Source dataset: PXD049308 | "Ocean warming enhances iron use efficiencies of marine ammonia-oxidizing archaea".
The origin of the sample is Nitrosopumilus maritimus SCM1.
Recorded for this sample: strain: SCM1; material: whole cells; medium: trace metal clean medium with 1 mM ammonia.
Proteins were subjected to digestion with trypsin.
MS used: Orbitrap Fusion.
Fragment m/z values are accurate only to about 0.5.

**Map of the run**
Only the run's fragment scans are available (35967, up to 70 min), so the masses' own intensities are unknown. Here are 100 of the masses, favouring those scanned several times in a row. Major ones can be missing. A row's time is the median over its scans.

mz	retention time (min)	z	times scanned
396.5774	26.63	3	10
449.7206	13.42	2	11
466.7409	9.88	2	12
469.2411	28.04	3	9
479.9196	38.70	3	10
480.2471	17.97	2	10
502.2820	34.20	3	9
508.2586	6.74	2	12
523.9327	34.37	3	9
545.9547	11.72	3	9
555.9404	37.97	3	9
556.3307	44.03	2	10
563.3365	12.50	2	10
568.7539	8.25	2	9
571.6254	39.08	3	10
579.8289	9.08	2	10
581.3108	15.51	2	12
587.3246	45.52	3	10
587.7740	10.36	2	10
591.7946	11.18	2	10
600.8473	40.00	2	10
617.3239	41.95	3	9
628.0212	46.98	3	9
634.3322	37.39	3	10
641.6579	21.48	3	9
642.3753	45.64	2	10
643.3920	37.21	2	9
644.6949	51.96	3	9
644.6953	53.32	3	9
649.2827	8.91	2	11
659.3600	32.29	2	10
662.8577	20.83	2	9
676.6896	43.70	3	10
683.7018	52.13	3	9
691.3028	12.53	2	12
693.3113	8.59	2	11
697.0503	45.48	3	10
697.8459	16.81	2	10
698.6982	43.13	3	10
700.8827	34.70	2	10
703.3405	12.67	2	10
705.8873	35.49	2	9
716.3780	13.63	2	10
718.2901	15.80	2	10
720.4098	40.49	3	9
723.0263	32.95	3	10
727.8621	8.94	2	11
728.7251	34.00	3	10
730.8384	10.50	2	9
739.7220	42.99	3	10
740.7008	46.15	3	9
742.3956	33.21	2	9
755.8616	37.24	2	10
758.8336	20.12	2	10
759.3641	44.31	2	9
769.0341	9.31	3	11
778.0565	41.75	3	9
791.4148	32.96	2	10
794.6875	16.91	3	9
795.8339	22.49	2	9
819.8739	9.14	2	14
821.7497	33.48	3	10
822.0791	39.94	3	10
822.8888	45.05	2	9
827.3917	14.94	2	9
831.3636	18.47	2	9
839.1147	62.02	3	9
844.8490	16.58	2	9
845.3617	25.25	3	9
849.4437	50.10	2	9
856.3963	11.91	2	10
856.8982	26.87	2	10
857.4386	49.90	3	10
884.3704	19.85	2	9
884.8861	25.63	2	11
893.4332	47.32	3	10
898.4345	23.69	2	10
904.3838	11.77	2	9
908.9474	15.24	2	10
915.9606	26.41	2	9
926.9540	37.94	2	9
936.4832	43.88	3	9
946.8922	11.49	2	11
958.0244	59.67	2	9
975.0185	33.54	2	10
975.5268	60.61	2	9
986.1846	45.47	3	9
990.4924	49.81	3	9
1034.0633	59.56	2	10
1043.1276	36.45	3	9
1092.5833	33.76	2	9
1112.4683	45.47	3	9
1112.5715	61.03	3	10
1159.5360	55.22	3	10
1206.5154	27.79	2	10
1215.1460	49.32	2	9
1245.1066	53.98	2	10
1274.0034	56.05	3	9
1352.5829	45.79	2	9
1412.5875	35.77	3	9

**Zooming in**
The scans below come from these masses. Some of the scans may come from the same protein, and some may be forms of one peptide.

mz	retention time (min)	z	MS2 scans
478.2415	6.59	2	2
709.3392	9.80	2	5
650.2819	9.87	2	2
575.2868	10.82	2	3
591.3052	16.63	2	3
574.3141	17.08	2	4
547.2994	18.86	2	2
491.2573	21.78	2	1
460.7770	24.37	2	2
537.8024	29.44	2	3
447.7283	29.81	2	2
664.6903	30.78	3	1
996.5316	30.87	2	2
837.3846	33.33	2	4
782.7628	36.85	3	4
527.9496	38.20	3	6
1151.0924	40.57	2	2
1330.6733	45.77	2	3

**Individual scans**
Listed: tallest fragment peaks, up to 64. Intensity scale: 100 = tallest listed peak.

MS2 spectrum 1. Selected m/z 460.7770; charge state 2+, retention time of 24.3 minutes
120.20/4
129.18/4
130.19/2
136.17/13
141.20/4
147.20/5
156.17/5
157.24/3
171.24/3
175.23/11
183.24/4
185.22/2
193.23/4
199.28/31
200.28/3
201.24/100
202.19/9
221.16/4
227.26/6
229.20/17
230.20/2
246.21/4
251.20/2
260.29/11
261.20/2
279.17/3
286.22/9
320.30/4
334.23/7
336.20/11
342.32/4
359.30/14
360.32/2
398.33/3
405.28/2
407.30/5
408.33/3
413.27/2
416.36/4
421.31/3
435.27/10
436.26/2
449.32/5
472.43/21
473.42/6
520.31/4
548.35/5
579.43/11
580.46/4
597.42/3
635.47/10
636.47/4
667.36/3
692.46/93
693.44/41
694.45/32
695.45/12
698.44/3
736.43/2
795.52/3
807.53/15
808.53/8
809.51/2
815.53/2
Proposed peptides:
* LLDYGVIK, probability 98%
Source protein: Lysine--tRNA ligase (lysS, A9A261)
Fragment assignments: 694.45 = y6+, 199.28 = a2+, 807.53 = y7+, 359.30 = y3+, 136.17 = immonium Y, 695.45 = y6+ isotope, 260.29 = y2+, 579.43 = y5+, 808.53 = y7+ isotope, 227.26 = b2+, 147.20 = y1+, 129.18 = y1-H2O+, 416.36 = y4+, 580.46 = y5+ isotope, 398.33 = y4-H2O+, 360.32 = y3+ isotope

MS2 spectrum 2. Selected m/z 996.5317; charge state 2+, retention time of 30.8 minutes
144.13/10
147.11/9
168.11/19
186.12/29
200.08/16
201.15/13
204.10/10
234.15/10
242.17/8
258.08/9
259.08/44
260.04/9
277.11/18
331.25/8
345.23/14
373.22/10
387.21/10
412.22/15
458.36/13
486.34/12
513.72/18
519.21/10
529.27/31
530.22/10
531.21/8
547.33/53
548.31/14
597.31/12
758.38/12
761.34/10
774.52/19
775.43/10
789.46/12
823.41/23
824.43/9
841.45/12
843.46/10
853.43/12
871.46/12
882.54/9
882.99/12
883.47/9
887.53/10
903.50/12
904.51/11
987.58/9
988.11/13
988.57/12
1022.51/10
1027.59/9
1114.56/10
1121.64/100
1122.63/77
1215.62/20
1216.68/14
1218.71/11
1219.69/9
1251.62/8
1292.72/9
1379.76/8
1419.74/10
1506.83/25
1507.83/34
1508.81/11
Proposed peptides:
* VESGLGASGIPHIGSLGDAVR, probability 90%
Source protein: Lysine--tRNA ligase (lysS, A9A261)
Fragment assignments: 1121.64 = y11+, 1122.63 = y11+ isotope, 1506.83 = y16+, 774.52 = y8+, 345.23 = y3+, 458.36 = a5+, 486.34 = b5+, 853.43 = b10-H2O+, 871.46 = b10+, 758.38 = b9+, 1218.71 = b13+, 843.46 = a10+, 887.53 = y9+, 373.22 = b4+, 775.43 = y8+ isotope, 1219.69 = b13+ isotope, 987.58 = prec-H2O++, 882.54 = y19++

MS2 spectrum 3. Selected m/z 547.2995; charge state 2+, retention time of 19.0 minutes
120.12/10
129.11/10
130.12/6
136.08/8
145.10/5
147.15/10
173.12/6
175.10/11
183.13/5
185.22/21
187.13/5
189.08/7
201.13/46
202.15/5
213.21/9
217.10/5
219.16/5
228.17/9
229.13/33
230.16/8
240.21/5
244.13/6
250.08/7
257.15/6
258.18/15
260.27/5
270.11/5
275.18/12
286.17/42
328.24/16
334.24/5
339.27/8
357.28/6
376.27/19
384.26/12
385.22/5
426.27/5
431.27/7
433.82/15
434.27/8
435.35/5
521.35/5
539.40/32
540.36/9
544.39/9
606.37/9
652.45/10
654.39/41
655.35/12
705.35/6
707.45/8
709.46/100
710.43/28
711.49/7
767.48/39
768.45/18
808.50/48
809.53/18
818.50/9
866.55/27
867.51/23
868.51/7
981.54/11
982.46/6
Proposed peptides:
* GDIVGIYTQK, probability 99%
Source protein: Probable tRNA pseudouridine synthase B (truB, A9A5A3)
Fragment assignments: 709.46 = y6+, 808.50 = y7+, 286.17 = b3+, 539.40 = y4+, 710.43 = y6+ isotope, 376.27 = y3+, 809.53 = y7+ isotope, 258.18 = a3+ or y2-NH3+, 275.18 = y2+, 147.15 = y1+, 129.11 = y1-H2O+, 652.45 = y5+, 540.36 = y4+ isotope, 136.08 = immonium Y, 173.12 = b2+, 257.15 = y2-H2O+, 357.28 = a4+, 385.22 = b4+, 521.35 = y4-H2O+, 145.10 = a2+

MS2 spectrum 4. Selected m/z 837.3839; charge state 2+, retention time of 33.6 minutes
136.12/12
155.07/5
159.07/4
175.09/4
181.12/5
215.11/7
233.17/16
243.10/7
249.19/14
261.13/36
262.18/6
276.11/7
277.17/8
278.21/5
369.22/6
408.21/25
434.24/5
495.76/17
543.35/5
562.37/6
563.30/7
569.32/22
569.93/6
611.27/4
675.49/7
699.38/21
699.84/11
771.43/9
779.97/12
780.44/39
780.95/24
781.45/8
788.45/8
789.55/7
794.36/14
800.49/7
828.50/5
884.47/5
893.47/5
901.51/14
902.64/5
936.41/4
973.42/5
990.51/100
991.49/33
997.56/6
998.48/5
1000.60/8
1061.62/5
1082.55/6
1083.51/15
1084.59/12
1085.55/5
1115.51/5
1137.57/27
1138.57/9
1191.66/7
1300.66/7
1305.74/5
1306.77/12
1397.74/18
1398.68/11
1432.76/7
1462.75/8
Proposed peptides:
* YLPYFPVC(+57.02)ANC(+57.02)NR, probability 99%
Source protein: Lysine--tRNA ligase (lysS, A9A261)
Fragment assignments: 990.51 = y8+, 991.49 = y8+ isotope, 1137.57 = y9+, 569.32 = y9++, 699.38 = y11++, 1397.74 = y11+, 495.76 = y8++, 1083.51 = a9+, 249.19 = a2+, 794.36 = y6+, 1398.68 = y11+ isotope, 1138.57 = y9+ isotope, 277.17 = b2+, 781.45 = b6+, 1300.66 = y10+, 563.30 = y4+, 893.47 = y7+, 973.42 = y8-NH3+, 828.50 = prec-H2O++, 175.09 = y1+

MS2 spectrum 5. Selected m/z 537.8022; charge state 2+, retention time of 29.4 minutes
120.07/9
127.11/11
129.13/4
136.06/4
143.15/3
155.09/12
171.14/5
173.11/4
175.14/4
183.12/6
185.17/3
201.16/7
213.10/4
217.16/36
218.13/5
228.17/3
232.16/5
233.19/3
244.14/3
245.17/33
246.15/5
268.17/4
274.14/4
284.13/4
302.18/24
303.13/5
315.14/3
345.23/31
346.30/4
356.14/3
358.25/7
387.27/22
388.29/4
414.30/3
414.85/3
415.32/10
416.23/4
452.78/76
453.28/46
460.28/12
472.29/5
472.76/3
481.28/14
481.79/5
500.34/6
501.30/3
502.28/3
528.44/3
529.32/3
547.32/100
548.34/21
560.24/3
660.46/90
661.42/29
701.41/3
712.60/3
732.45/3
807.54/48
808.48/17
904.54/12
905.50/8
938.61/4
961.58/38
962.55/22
Proposed peptides:
* IGPFISDIGR, probability 99%
Source protein: Lysine--tRNA ligase (lysS, A9A261)
Fragment assignments: 547.32 = y5+, 660.46 = y6+, 452.78 = y8++, 807.54 = y7+, 961.58 = y9+, 345.23 = y3+, 661.42 = y6+ isotope, 387.27 = a4+, 962.55 = y9+ isotope, 548.34 = y5+ isotope, 808.48 = y7+ isotope, 481.28 = y9++, 904.54 = y8+, 460.28 = y4+, 415.32 = b4+, 120.07 = immonium F, 905.50 = y8+ isotope, 500.34 = a5+, 171.14 = b2+, 232.16 = y2+, 175.14 = y1+, 268.17 = b3+, 528.44 = b5+, 143.15 = a2+

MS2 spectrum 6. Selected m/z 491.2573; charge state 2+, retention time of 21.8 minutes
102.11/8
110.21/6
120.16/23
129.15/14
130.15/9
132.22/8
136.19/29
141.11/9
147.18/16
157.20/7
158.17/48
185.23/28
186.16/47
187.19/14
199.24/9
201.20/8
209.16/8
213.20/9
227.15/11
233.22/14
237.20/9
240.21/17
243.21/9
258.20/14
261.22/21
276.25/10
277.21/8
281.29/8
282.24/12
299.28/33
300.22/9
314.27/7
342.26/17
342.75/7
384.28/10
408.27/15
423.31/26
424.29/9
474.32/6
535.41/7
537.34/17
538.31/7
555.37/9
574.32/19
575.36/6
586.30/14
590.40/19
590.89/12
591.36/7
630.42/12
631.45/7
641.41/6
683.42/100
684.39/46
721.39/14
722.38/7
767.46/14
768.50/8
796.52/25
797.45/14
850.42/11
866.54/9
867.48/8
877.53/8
Proposed peptides:
* NALPYFEK, probability 99%
Source protein: TPR repeat-containing protein (Nmar_0468, A9A178)
Fragment assignments: 683.42 = y5+, 158.17 = a2+, 186.16 = b2+, 684.39 = y5+ isotope, 299.28 = b3+, 136.19 = immonium Y, 423.31 = y3+, 796.52 = y6+, 120.16 = immonium F, 342.26 = y5++, 147.18 = y1+, 129.15 = y1-H2O+, 586.30 = y4+, 797.45 = y6+ isotope, 258.20 = y2-H2O+, 282.24 = b3-NH3+, 276.25 = y2+, 424.29 = y3+ isotope, 281.29 = b3-H2O+

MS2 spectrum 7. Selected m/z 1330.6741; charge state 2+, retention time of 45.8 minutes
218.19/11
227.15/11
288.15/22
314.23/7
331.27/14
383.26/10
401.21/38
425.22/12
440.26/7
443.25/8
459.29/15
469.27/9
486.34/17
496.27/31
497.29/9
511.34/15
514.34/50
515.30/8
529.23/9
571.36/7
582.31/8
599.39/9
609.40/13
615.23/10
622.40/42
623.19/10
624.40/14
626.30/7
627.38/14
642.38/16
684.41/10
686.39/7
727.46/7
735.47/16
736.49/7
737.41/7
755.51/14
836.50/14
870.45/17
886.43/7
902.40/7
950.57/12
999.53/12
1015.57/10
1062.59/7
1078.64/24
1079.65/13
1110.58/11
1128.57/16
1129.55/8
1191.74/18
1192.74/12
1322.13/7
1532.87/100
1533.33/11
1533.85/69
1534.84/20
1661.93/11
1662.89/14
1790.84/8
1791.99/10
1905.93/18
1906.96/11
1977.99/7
Proposed peptides:
* ILSEALGADEEPEDIQNTIYQIAK, probability 99%
Source protein: Lysine--tRNA ligase (lysS, A9A261)
Fragment assignments: 1532.87 = y13+, 514.34 = b5+, 622.40 = y5+, 496.27 = b5-H2O+, 1078.64 = y9+, 1905.93 = y16+, 1191.74 = y10+, 870.45 = b9+, 486.34 = a5+, 1128.57 = b11+, 735.47 = y6+, 459.29 = y4+, 836.50 = y7+, 627.38 = b6+, 331.27 = y3+, 755.51 = b8+, 1662.89 = y14+ isotope, 1079.65 = y9+ isotope, 609.40 = b6-H2O+, 1192.74 = y10+ isotope, 950.57 = y8+, 999.53 = b10+, 425.22 = b4-H2O+, 1110.58 = b11-H2O+, 1661.93 = y14+, 227.15 = b2+, 1906.96 = y16+ isotope, 218.19 = y2+, 1791.99 = y15+ isotope, 684.41 = b7+, 599.39 = a6+, 497.29 = b5-H2O+ isotope, 1129.55 = b11+ isotope, 515.30 = b5+ isotope, 443.25 = b4+, 1790.84 = y15+, 737.41 = b8-H2O+, 727.46 = a8+, 736.49 = y6+ isotope

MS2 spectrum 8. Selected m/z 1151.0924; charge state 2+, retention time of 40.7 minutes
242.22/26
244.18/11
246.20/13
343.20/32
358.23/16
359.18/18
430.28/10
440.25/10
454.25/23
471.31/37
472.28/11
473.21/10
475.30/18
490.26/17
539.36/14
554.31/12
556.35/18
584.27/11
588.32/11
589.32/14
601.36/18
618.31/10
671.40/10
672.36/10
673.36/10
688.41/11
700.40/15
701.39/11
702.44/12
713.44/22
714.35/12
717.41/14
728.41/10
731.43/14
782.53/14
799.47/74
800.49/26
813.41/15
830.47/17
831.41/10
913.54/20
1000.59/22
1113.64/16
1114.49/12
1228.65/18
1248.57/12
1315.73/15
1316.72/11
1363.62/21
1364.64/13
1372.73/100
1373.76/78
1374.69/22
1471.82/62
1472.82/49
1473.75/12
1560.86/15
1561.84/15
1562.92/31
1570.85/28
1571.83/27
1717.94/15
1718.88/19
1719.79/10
Proposed peptides:
* IQNDLFVVGSDLSNPNLNDVK, probability 99%
Source protein: ATP--cobalamin adenosyltransferase (Nmar_0858, A9A1B9)
Fragment assignments: 1372.73 = y13+, 1373.76 = y13+ isotope, 799.47 = y7+, 1471.82 = y14+, 1472.82 = y14+ isotope, 471.31 = b4+, 1570.85 = y15+, 1571.83 = y15+ isotope, 242.22 = b2+, 800.49 = y7+ isotope, 454.25 = b4-NH3+, 1000.59 = y9+, 713.44 = b6-H2O+, 913.54 = y8+, 1718.88 = y16+ isotope, 556.35 = a5+, 475.30 = y4+, 1228.65 = y11+, 830.47 = b7+, 1113.64 = y10+, 1315.73 = y12+, 813.41 = b7-NH3+, 1717.94 = y16+, 782.53 = y7-NH3+, 731.43 = b6+, 246.20 = y2+, 702.44 = y6+, 1114.49 = y10+ isotope, 588.32 = y5+, 1316.72 = y12+ isotope, 584.27 = b5+, 472.28 = b4+ isotope, 831.41 = b7+ isotope

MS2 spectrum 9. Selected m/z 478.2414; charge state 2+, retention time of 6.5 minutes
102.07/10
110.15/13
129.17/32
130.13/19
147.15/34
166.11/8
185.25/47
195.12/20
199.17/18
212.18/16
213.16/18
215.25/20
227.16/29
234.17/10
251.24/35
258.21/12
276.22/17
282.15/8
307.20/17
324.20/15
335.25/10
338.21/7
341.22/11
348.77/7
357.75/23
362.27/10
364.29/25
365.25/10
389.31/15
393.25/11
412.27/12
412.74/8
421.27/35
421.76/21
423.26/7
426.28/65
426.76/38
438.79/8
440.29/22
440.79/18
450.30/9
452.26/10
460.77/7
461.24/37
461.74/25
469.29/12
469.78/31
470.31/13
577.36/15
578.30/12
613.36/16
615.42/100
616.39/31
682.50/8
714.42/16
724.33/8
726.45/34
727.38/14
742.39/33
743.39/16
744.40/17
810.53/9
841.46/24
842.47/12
Proposed peptides:
* NPEPEIEK, probability 99%
Source protein: Lysine--tRNA ligase (lysS, A9A261)
Fragment assignments: 615.42 = y5+, 421.27 = y7++, 147.15 = y1+, 129.17 = y1-H2O+, 616.39 = y5+ isotope, 841.46 = y7+, 195.12 = b2-NH3+, 276.22 = y2+, 744.40 = y6+, 212.18 = b2+, 324.20 = b3-NH3+, 389.31 = y3+, 469.29 = prec-H2O++, 258.21 = y2-H2O+, 842.47 = y7+ isotope, 341.22 = b3+

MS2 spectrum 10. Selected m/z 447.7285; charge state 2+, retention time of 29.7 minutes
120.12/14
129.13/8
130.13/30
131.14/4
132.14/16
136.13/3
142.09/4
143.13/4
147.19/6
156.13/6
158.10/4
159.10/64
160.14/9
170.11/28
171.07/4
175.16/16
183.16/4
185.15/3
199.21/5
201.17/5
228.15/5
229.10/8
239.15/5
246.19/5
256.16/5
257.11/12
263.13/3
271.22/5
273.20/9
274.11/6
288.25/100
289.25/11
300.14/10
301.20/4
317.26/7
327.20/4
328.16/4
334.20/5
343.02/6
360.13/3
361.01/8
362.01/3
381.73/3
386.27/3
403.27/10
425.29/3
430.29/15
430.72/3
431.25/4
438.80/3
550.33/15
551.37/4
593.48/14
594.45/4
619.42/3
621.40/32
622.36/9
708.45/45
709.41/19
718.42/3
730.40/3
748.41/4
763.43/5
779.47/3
Proposed peptides:
* WSAFDIR, probability 99%
Source protein: Lysine--tRNA ligase (lysS, A9A261)
Fragment assignments: 288.25 = y2+, 708.45 = y6+, 621.40 = y5+, 709.41 = y6+ isotope, 175.16 = y1+, 550.33 = y4+, 120.12 = immonium F, 257.11 = b2-NH3+, 403.27 = y3+, 622.36 = y5+ isotope, 317.26 = a3+, 271.22 = y2-NH3+, 256.16 = b2-H2O+, 246.19 = a2+, 158.10 = y1-NH3+, 551.37 = y4+ isotope, 327.20 = b3-H2O+, 386.27 = y3-NH3+

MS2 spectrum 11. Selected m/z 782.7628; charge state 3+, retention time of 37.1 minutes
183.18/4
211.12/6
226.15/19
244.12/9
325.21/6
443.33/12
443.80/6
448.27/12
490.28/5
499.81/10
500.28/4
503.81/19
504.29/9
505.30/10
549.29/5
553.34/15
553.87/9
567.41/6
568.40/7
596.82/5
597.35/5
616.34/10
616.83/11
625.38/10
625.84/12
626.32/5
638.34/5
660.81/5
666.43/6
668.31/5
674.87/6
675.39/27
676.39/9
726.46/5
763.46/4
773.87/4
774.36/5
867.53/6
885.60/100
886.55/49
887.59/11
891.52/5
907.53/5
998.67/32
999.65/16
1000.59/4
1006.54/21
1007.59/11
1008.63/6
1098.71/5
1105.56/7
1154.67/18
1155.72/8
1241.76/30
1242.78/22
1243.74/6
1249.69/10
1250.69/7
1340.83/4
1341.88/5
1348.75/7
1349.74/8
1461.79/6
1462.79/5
Proposed peptides:
* IGHSGTLDPQVSGVLPLGLGEATK, probability 99%
Source protein: Probable tRNA pseudouridine synthase B (truB, A9A5A3)
Fragment assignments: 885.60 = y9+, 886.55 = y9+ isotope, 998.67 = y10+, 1241.76 = y13+, 675.39 = y7+, 1242.78 = y13+ isotope, 1006.54 = b10+, 503.81 = b10++, 1154.67 = y12+, 999.65 = y10+ isotope, 553.34 = b6+, 443.33 = y9++, 448.27 = y4+, 1007.59 = b10+ isotope, 499.81 = y10++, 1249.69 = b13+, 625.38 = b13++, 505.30 = y5+, 616.34 = b13-H2O++, 676.39 = y7+ isotope, 1155.72 = y12+ isotope, 1348.75 = b14+, 1250.69 = b13+ isotope, 1105.56 = b11+, 666.43 = b7+, 1461.79 = b15+, 867.53 = y9-H2O+, 674.87 = b14++, 1462.79 = b15+ isotope, 596.82 = b12++, 549.29 = y11++, 1340.83 = y14+, 763.46 = b8-H2O+

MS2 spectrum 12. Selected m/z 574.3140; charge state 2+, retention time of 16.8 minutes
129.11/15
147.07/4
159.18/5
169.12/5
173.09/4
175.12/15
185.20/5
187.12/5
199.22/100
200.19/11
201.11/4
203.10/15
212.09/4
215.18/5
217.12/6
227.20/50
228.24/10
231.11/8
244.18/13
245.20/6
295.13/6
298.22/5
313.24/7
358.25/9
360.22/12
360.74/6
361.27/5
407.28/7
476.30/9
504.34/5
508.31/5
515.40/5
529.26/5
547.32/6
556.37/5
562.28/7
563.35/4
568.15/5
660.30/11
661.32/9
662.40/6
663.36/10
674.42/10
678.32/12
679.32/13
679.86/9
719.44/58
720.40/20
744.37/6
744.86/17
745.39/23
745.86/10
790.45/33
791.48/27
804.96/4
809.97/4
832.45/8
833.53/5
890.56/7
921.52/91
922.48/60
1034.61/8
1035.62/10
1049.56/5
Proposed peptides:
* IIMAPNTYPK, probability 99%
Source protein: Probable tRNA pseudouridine synthase B (truB, A9A5A3)
Fragment assignments: 199.22 = a2+, 921.52 = y8+, 922.48 = y8+ isotope, 719.44 = y6+, 227.20 = b2+, 790.45 = y7+, 720.40 = y6+ isotope, 129.11 = y1-H2O+, 244.18 = y2+, 360.22 = y6++, 358.25 = b3+, 1034.61 = y9+, 407.28 = y3+, 147.07 = y1+

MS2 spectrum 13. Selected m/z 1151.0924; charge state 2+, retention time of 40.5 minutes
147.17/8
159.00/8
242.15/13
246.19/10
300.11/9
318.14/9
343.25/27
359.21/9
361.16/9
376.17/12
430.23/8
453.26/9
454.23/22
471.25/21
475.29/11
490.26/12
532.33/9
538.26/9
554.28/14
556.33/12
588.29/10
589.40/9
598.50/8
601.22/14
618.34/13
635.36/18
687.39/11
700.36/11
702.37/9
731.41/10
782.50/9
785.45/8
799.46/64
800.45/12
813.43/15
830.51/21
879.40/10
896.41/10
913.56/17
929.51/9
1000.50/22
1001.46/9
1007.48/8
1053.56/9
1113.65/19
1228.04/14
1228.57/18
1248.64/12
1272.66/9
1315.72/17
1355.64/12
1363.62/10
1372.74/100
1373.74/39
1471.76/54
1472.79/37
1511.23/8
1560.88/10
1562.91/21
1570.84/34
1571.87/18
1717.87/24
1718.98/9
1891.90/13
The same precursor as scan 8 and at about the same time. The peaks in common include that scan's y9+, y10+, y11+, y12+, y13+, y14+, y15+ and y16+.
Proposed peptides:
* IQNDLFVVGSDLSNPNLNDVK, probability 99%
Source protein: ATP--cobalamin adenosyltransferase (Nmar_0858, A9A1B9)
Fragment assignments: 1372.74 = y13+, 799.46 = y7+, 1471.76 = y14+, 1373.74 = y13+ isotope, 1472.79 = y14+ isotope, 1570.84 = y15+, 343.25 = y3-H2O+, 1717.87 = y16+, 1000.50 = y9+, 454.23 = b4-NH3+, 830.51 = b7+, 471.25 = b4+, 1113.65 = y10+, 1228.57 = y11+, 1571.87 = y15+ isotope, 913.56 = y8+, 1315.72 = y12+, 813.43 = b7-NH3+, 242.15 = b2+, 556.33 = a5+, 800.45 = y7+ isotope, 1355.64 = y13-NH3+, 475.29 = y4+, 896.41 = y8-NH3+, 246.19 = y2+, 731.41 = b6+, 588.29 = y5+, 1718.98 = y16+ isotope, 702.37 = y6+, 782.50 = y7-NH3+, 453.26 = b4-H2O+, 1001.46 = y9+ isotope, 361.16 = y3+, 929.51 = b8+, 147.17 = y1+

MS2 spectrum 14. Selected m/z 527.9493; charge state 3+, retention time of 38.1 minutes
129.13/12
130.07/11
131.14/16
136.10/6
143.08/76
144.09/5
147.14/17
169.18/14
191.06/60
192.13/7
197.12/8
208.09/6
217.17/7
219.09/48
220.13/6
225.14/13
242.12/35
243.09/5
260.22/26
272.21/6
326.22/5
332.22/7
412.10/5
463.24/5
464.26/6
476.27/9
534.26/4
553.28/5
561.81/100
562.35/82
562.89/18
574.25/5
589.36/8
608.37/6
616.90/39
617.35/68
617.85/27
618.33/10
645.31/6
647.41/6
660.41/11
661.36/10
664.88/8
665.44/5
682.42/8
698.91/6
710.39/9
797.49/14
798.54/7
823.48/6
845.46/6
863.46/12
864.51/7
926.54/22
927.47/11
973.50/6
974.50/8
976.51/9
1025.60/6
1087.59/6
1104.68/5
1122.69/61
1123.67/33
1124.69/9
Proposed peptides:
* SMIQPVEHALSELK, probability 99%
Source protein: Probable tRNA pseudouridine synthase B (truB, A9A5A3)
Fragment assignments: 561.81 = y10++, 1122.69 = y10+, 191.06 = a2+, 219.09 = b2+, 616.90 = y11-H2O++, 242.12 = y2-H2O+, 1123.67 = y10+ isotope, 260.22 = y2+, 926.54 = y8+, 147.14 = y1+, 797.49 = y7+, 129.13 = y1-H2O+, 660.41 = y6+, 927.47 = y8+ isotope, 476.27 = y4+, 976.51 = b9-NH3+, 589.36 = y5+, 682.42 = y12++, 798.54 = y7+ isotope, 332.22 = b3+, 1025.60 = y9+

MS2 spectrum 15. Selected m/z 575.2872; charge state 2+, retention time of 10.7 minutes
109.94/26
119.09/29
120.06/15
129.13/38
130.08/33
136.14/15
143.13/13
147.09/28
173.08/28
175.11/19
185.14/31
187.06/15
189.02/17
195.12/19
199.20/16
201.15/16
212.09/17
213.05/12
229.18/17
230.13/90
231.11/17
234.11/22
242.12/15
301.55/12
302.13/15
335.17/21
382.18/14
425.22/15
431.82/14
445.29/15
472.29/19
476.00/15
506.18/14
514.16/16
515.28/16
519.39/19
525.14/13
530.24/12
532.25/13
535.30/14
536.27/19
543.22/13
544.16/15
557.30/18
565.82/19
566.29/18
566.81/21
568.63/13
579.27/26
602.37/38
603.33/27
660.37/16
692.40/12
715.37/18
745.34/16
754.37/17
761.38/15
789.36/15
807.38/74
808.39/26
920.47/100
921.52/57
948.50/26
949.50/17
Proposed peptides:
* TQIDLDETSK, probability 99%
Source protein: Lysine--tRNA ligase (lysS, A9A261)
Fragment assignments: 920.47 = y8+, 230.13 = b2+, 807.38 = y7+, 921.52 = y8+ isotope, 129.13 = y1-H2O+, 147.09 = y1+, 808.39 = y7+ isotope, 579.27 = y5+, 234.11 = y2+, 335.17 = y3+, 566.29 = prec-H2O++, 212.09 = b2-H2O+, 789.36 = y7-H2O+, 692.40 = y6+

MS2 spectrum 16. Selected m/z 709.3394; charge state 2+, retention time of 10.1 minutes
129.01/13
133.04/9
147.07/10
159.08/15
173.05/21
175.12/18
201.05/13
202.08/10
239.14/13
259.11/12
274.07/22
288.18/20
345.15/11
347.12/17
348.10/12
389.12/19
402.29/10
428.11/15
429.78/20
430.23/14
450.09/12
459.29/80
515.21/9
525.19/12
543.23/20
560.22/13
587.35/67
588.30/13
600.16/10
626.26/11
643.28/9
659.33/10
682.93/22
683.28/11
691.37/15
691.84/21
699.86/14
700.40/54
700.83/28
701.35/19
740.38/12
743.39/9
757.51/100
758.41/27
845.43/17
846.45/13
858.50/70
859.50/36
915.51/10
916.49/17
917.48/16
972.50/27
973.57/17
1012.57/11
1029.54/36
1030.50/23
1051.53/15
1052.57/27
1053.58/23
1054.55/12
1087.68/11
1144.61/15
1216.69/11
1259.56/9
Proposed peptides:
* TGDDGNTGLQGNLR, probability 99%
Source protein: ATP--cobalamin adenosyltransferase (Nmar_0858, A9A1B9)
Fragment assignments: 757.51 = y7+, 459.29 = y4+, 858.50 = y8+, 587.35 = y5+, 1029.54 = y10+, 859.50 = y8+ isotope, 758.41 = y7+ isotope, 972.50 = y9+, 1030.50 = y10+ isotope, 274.07 = b3+, 288.18 = y2+, 543.23 = b6-NH3+, 429.78 = y8++, 389.12 = b4+, 175.12 = y1+, 973.57 = y9+ isotope, 428.11 = b5-H2O+, 159.08 = b2+, 1144.61 = y11+, 560.22 = b6+, 588.30 = y5+ isotope, 740.38 = y7-NH3+, 402.29 = y3+, 643.28 = b7-H2O+, 1259.56 = y12+

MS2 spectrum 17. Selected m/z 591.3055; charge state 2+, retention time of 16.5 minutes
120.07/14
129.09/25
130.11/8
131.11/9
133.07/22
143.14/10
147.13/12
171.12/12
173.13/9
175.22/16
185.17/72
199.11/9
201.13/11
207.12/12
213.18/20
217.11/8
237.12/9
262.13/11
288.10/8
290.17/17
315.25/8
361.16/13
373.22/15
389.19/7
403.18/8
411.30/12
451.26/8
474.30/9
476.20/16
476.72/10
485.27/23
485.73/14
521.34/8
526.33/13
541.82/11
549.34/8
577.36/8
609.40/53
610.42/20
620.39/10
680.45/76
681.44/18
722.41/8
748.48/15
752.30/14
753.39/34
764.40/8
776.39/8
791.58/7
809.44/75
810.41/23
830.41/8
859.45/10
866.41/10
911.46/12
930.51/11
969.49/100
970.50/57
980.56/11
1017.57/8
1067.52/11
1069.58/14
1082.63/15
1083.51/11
Proposed peptides:
* VLC(+57.02)EAGTYIR, probability 99%
Source protein: Probable tRNA pseudouridine synthase B (truB, A9A5A3)
Fragment assignments: 969.49 = y8+, 680.45 = y6+, 809.44 = y7+, 185.17 = a2+, 970.50 = y8+ isotope, 609.40 = y5+, 810.41 = y7+ isotope, 485.27 = y8++ or b4-NH3+, 610.42 = y5+ isotope, 213.18 = b2+, 681.44 = y6+ isotope, 175.22 = y1+, 373.22 = b3+, 1082.63 = y9+, 1083.51 = y9+ isotope, 541.82 = y9++, 866.41 = a8+, 474.30 = a4+, 451.26 = y3+, 791.58 = y7-H2O+

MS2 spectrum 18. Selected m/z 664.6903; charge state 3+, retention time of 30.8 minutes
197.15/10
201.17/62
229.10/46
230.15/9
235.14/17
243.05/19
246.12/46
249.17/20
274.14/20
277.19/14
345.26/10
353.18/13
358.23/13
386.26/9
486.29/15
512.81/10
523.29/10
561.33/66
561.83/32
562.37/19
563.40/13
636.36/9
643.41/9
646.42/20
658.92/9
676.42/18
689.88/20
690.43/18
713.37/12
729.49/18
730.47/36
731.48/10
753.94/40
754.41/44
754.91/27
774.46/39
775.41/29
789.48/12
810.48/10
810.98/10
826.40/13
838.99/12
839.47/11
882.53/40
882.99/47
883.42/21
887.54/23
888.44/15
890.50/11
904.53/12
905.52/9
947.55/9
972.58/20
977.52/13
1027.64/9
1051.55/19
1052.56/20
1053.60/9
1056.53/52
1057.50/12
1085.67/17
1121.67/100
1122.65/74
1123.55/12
The same neutral mass as scan 2, in a different charge state and at about the same time. Recurring here: that scan's b5+, y3+, y8+, y9+, y11+ and y19++.
Proposed peptides:
* VESGLGASGIPHIGSLGDAVR, probability 99%
Source protein: Lysine--tRNA ligase (lysS, A9A261)
Fragment assignments: 1121.67 = y11+, 1122.65 = y11+ isotope, 561.33 = y11++, 201.17 = a2+, 229.10 = b2+, 882.53 = y19++, 753.94 = y16++, 774.46 = y8+, 887.54 = y9+, 689.88 = y14++, 646.42 = y13++, 274.14 = y2+, 729.49 = b16-H2O++, 888.44 = y9+ isotope, 486.29 = b5+, 838.99 = y18++, 810.48 = y17++, 345.26 = y3+, 512.81 = y10++, 658.92 = prec-H2O+++

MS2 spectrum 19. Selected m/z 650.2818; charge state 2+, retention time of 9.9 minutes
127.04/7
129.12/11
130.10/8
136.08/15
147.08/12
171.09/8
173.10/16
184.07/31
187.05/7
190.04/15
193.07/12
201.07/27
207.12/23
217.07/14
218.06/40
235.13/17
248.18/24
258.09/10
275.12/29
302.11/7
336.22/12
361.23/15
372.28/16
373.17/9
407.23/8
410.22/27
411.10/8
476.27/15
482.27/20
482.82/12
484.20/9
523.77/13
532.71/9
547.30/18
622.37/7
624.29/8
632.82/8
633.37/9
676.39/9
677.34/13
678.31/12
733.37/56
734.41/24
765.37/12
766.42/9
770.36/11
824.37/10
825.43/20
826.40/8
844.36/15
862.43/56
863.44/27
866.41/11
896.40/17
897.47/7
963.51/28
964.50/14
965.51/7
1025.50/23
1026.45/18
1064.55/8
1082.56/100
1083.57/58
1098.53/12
Proposed peptides:
* GC(+57.02)GYEGEADITK, probability 99%
Source protein: Lysine--tRNA ligase (lysS, A9A261)
Fragment assignments: 1082.56 = y10+, 1083.57 = y10+ isotope, 733.37 = y7+, 862.43 = y8+, 218.06 = b2+, 275.12 = b3+, 410.22 = a4+, 863.44 = y8+ isotope, 248.18 = y2+, 734.41 = y7+ isotope, 1025.50 = y9+, 1026.45 = y9+ isotope, 547.30 = y5+, 476.27 = y4+, 190.04 = a2+, 136.08 = immonium Y, 361.23 = y3+, 147.08 = y1+, 129.12 = y1-H2O+, 824.37 = b8+, 676.39 = y6+, 1064.55 = y10-H2O+, 624.29 = b6+

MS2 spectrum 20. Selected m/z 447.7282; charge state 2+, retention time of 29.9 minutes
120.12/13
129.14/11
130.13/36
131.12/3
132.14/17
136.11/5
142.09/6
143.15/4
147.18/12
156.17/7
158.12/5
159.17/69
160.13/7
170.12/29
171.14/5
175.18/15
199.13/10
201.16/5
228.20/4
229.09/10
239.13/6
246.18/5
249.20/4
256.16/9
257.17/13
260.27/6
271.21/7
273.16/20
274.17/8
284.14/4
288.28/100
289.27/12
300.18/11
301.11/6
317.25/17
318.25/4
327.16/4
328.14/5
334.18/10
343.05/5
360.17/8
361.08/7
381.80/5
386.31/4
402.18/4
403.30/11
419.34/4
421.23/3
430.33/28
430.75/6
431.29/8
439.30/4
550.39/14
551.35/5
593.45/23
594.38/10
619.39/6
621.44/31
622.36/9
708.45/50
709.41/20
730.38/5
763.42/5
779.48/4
The same precursor as scan 10 and at about the same time. The peaks in common include scan 10's y1+, y2+, y3+, y4+, y5+ and y6+.
Proposed peptides:
* WSAFDIR, probability 99%
Source protein: Lysine--tRNA ligase (lysS, A9A261)
Fragment assignments: 288.28 = y2+, 708.45 = y6+, 621.44 = y5+, 709.41 = y6+ isotope, 317.25 = a3+, 175.18 = y1+, 550.39 = y4+, 257.17 = b2-NH3+, 120.12 = immonium F, 403.30 = y3+, 622.36 = y5+ isotope, 256.16 = b2-H2O+, 271.21 = y2-NH3+, 551.35 = y4+ isotope, 158.12 = y1-NH3+, 246.18 = a2+, 327.16 = b3-H2O+, 386.31 = y3-NH3+

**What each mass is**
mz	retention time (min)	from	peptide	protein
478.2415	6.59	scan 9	NPEPEIEK	lysS
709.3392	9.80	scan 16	TGDDGNTGLQGNLR	ATP--cobalamin adenosyltransferase (A9A1B9)
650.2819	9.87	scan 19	GC(+57.02)GYEGEADITK	lysS
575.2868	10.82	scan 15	TQIDLDETSK	lysS
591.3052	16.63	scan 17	VLC(+57.02)EAGTYIR	truB
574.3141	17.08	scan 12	IIMAPNTYPK	truB
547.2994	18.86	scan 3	GDIVGIYTQK	truB
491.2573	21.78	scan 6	NALPYFEK	TPR repeat-containing protein (A9A178)
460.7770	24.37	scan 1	LLDYGVIK	lysS
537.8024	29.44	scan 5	IGPFISDIGR	lysS
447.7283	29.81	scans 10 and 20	WSAFDIR	lysS
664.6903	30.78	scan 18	VESGLGASGIPHIGSLGDAVR	lysS
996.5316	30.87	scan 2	VESGLGASGIPHIGSLGDAVR	lysS
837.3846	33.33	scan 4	YLPYFPVC(+57.02)ANC(+57.02)NR	lysS
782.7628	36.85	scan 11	IGHSGTLDPQVSGVLPLGLGEATK	truB
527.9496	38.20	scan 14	SMIQPVEHALSELK	truB
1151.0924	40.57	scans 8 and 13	IQNDLFVVGSDLSNPNLNDVK	ATP--cobalamin adenosyltransferase (A9A1B9)
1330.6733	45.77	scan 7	ILSEALGADEEPEDIQNTIYQIAK	lysS

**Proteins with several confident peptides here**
- Scans 1, 2, 4, 5, 7, 9, 10, 15, 18, 19 and 20: 9 peptides of Lysine--tRNA ligase (lysS, A9A261). These scans cover residues 36-56, 179-191, 223-234, 249-255, 413-428, 446-455, 460-483 and 509-518 of its 529 residues.
- Scans 3, 11, 12, 14 and 17: 5 peptides of Probable tRNA pseudouridine synthase B (truB, A9A5A3). These scans cover residues 65-88, 162-171, 228-241, 274-283 and 313-322 of its 332 residues.
- Scans 8, 13 and 16: 2 peptides of ATP--cobalamin adenosyltransferase (Nmar_0858, A9A1B9). These scans cover residues 7-20 and 60-80 of its 178 residues.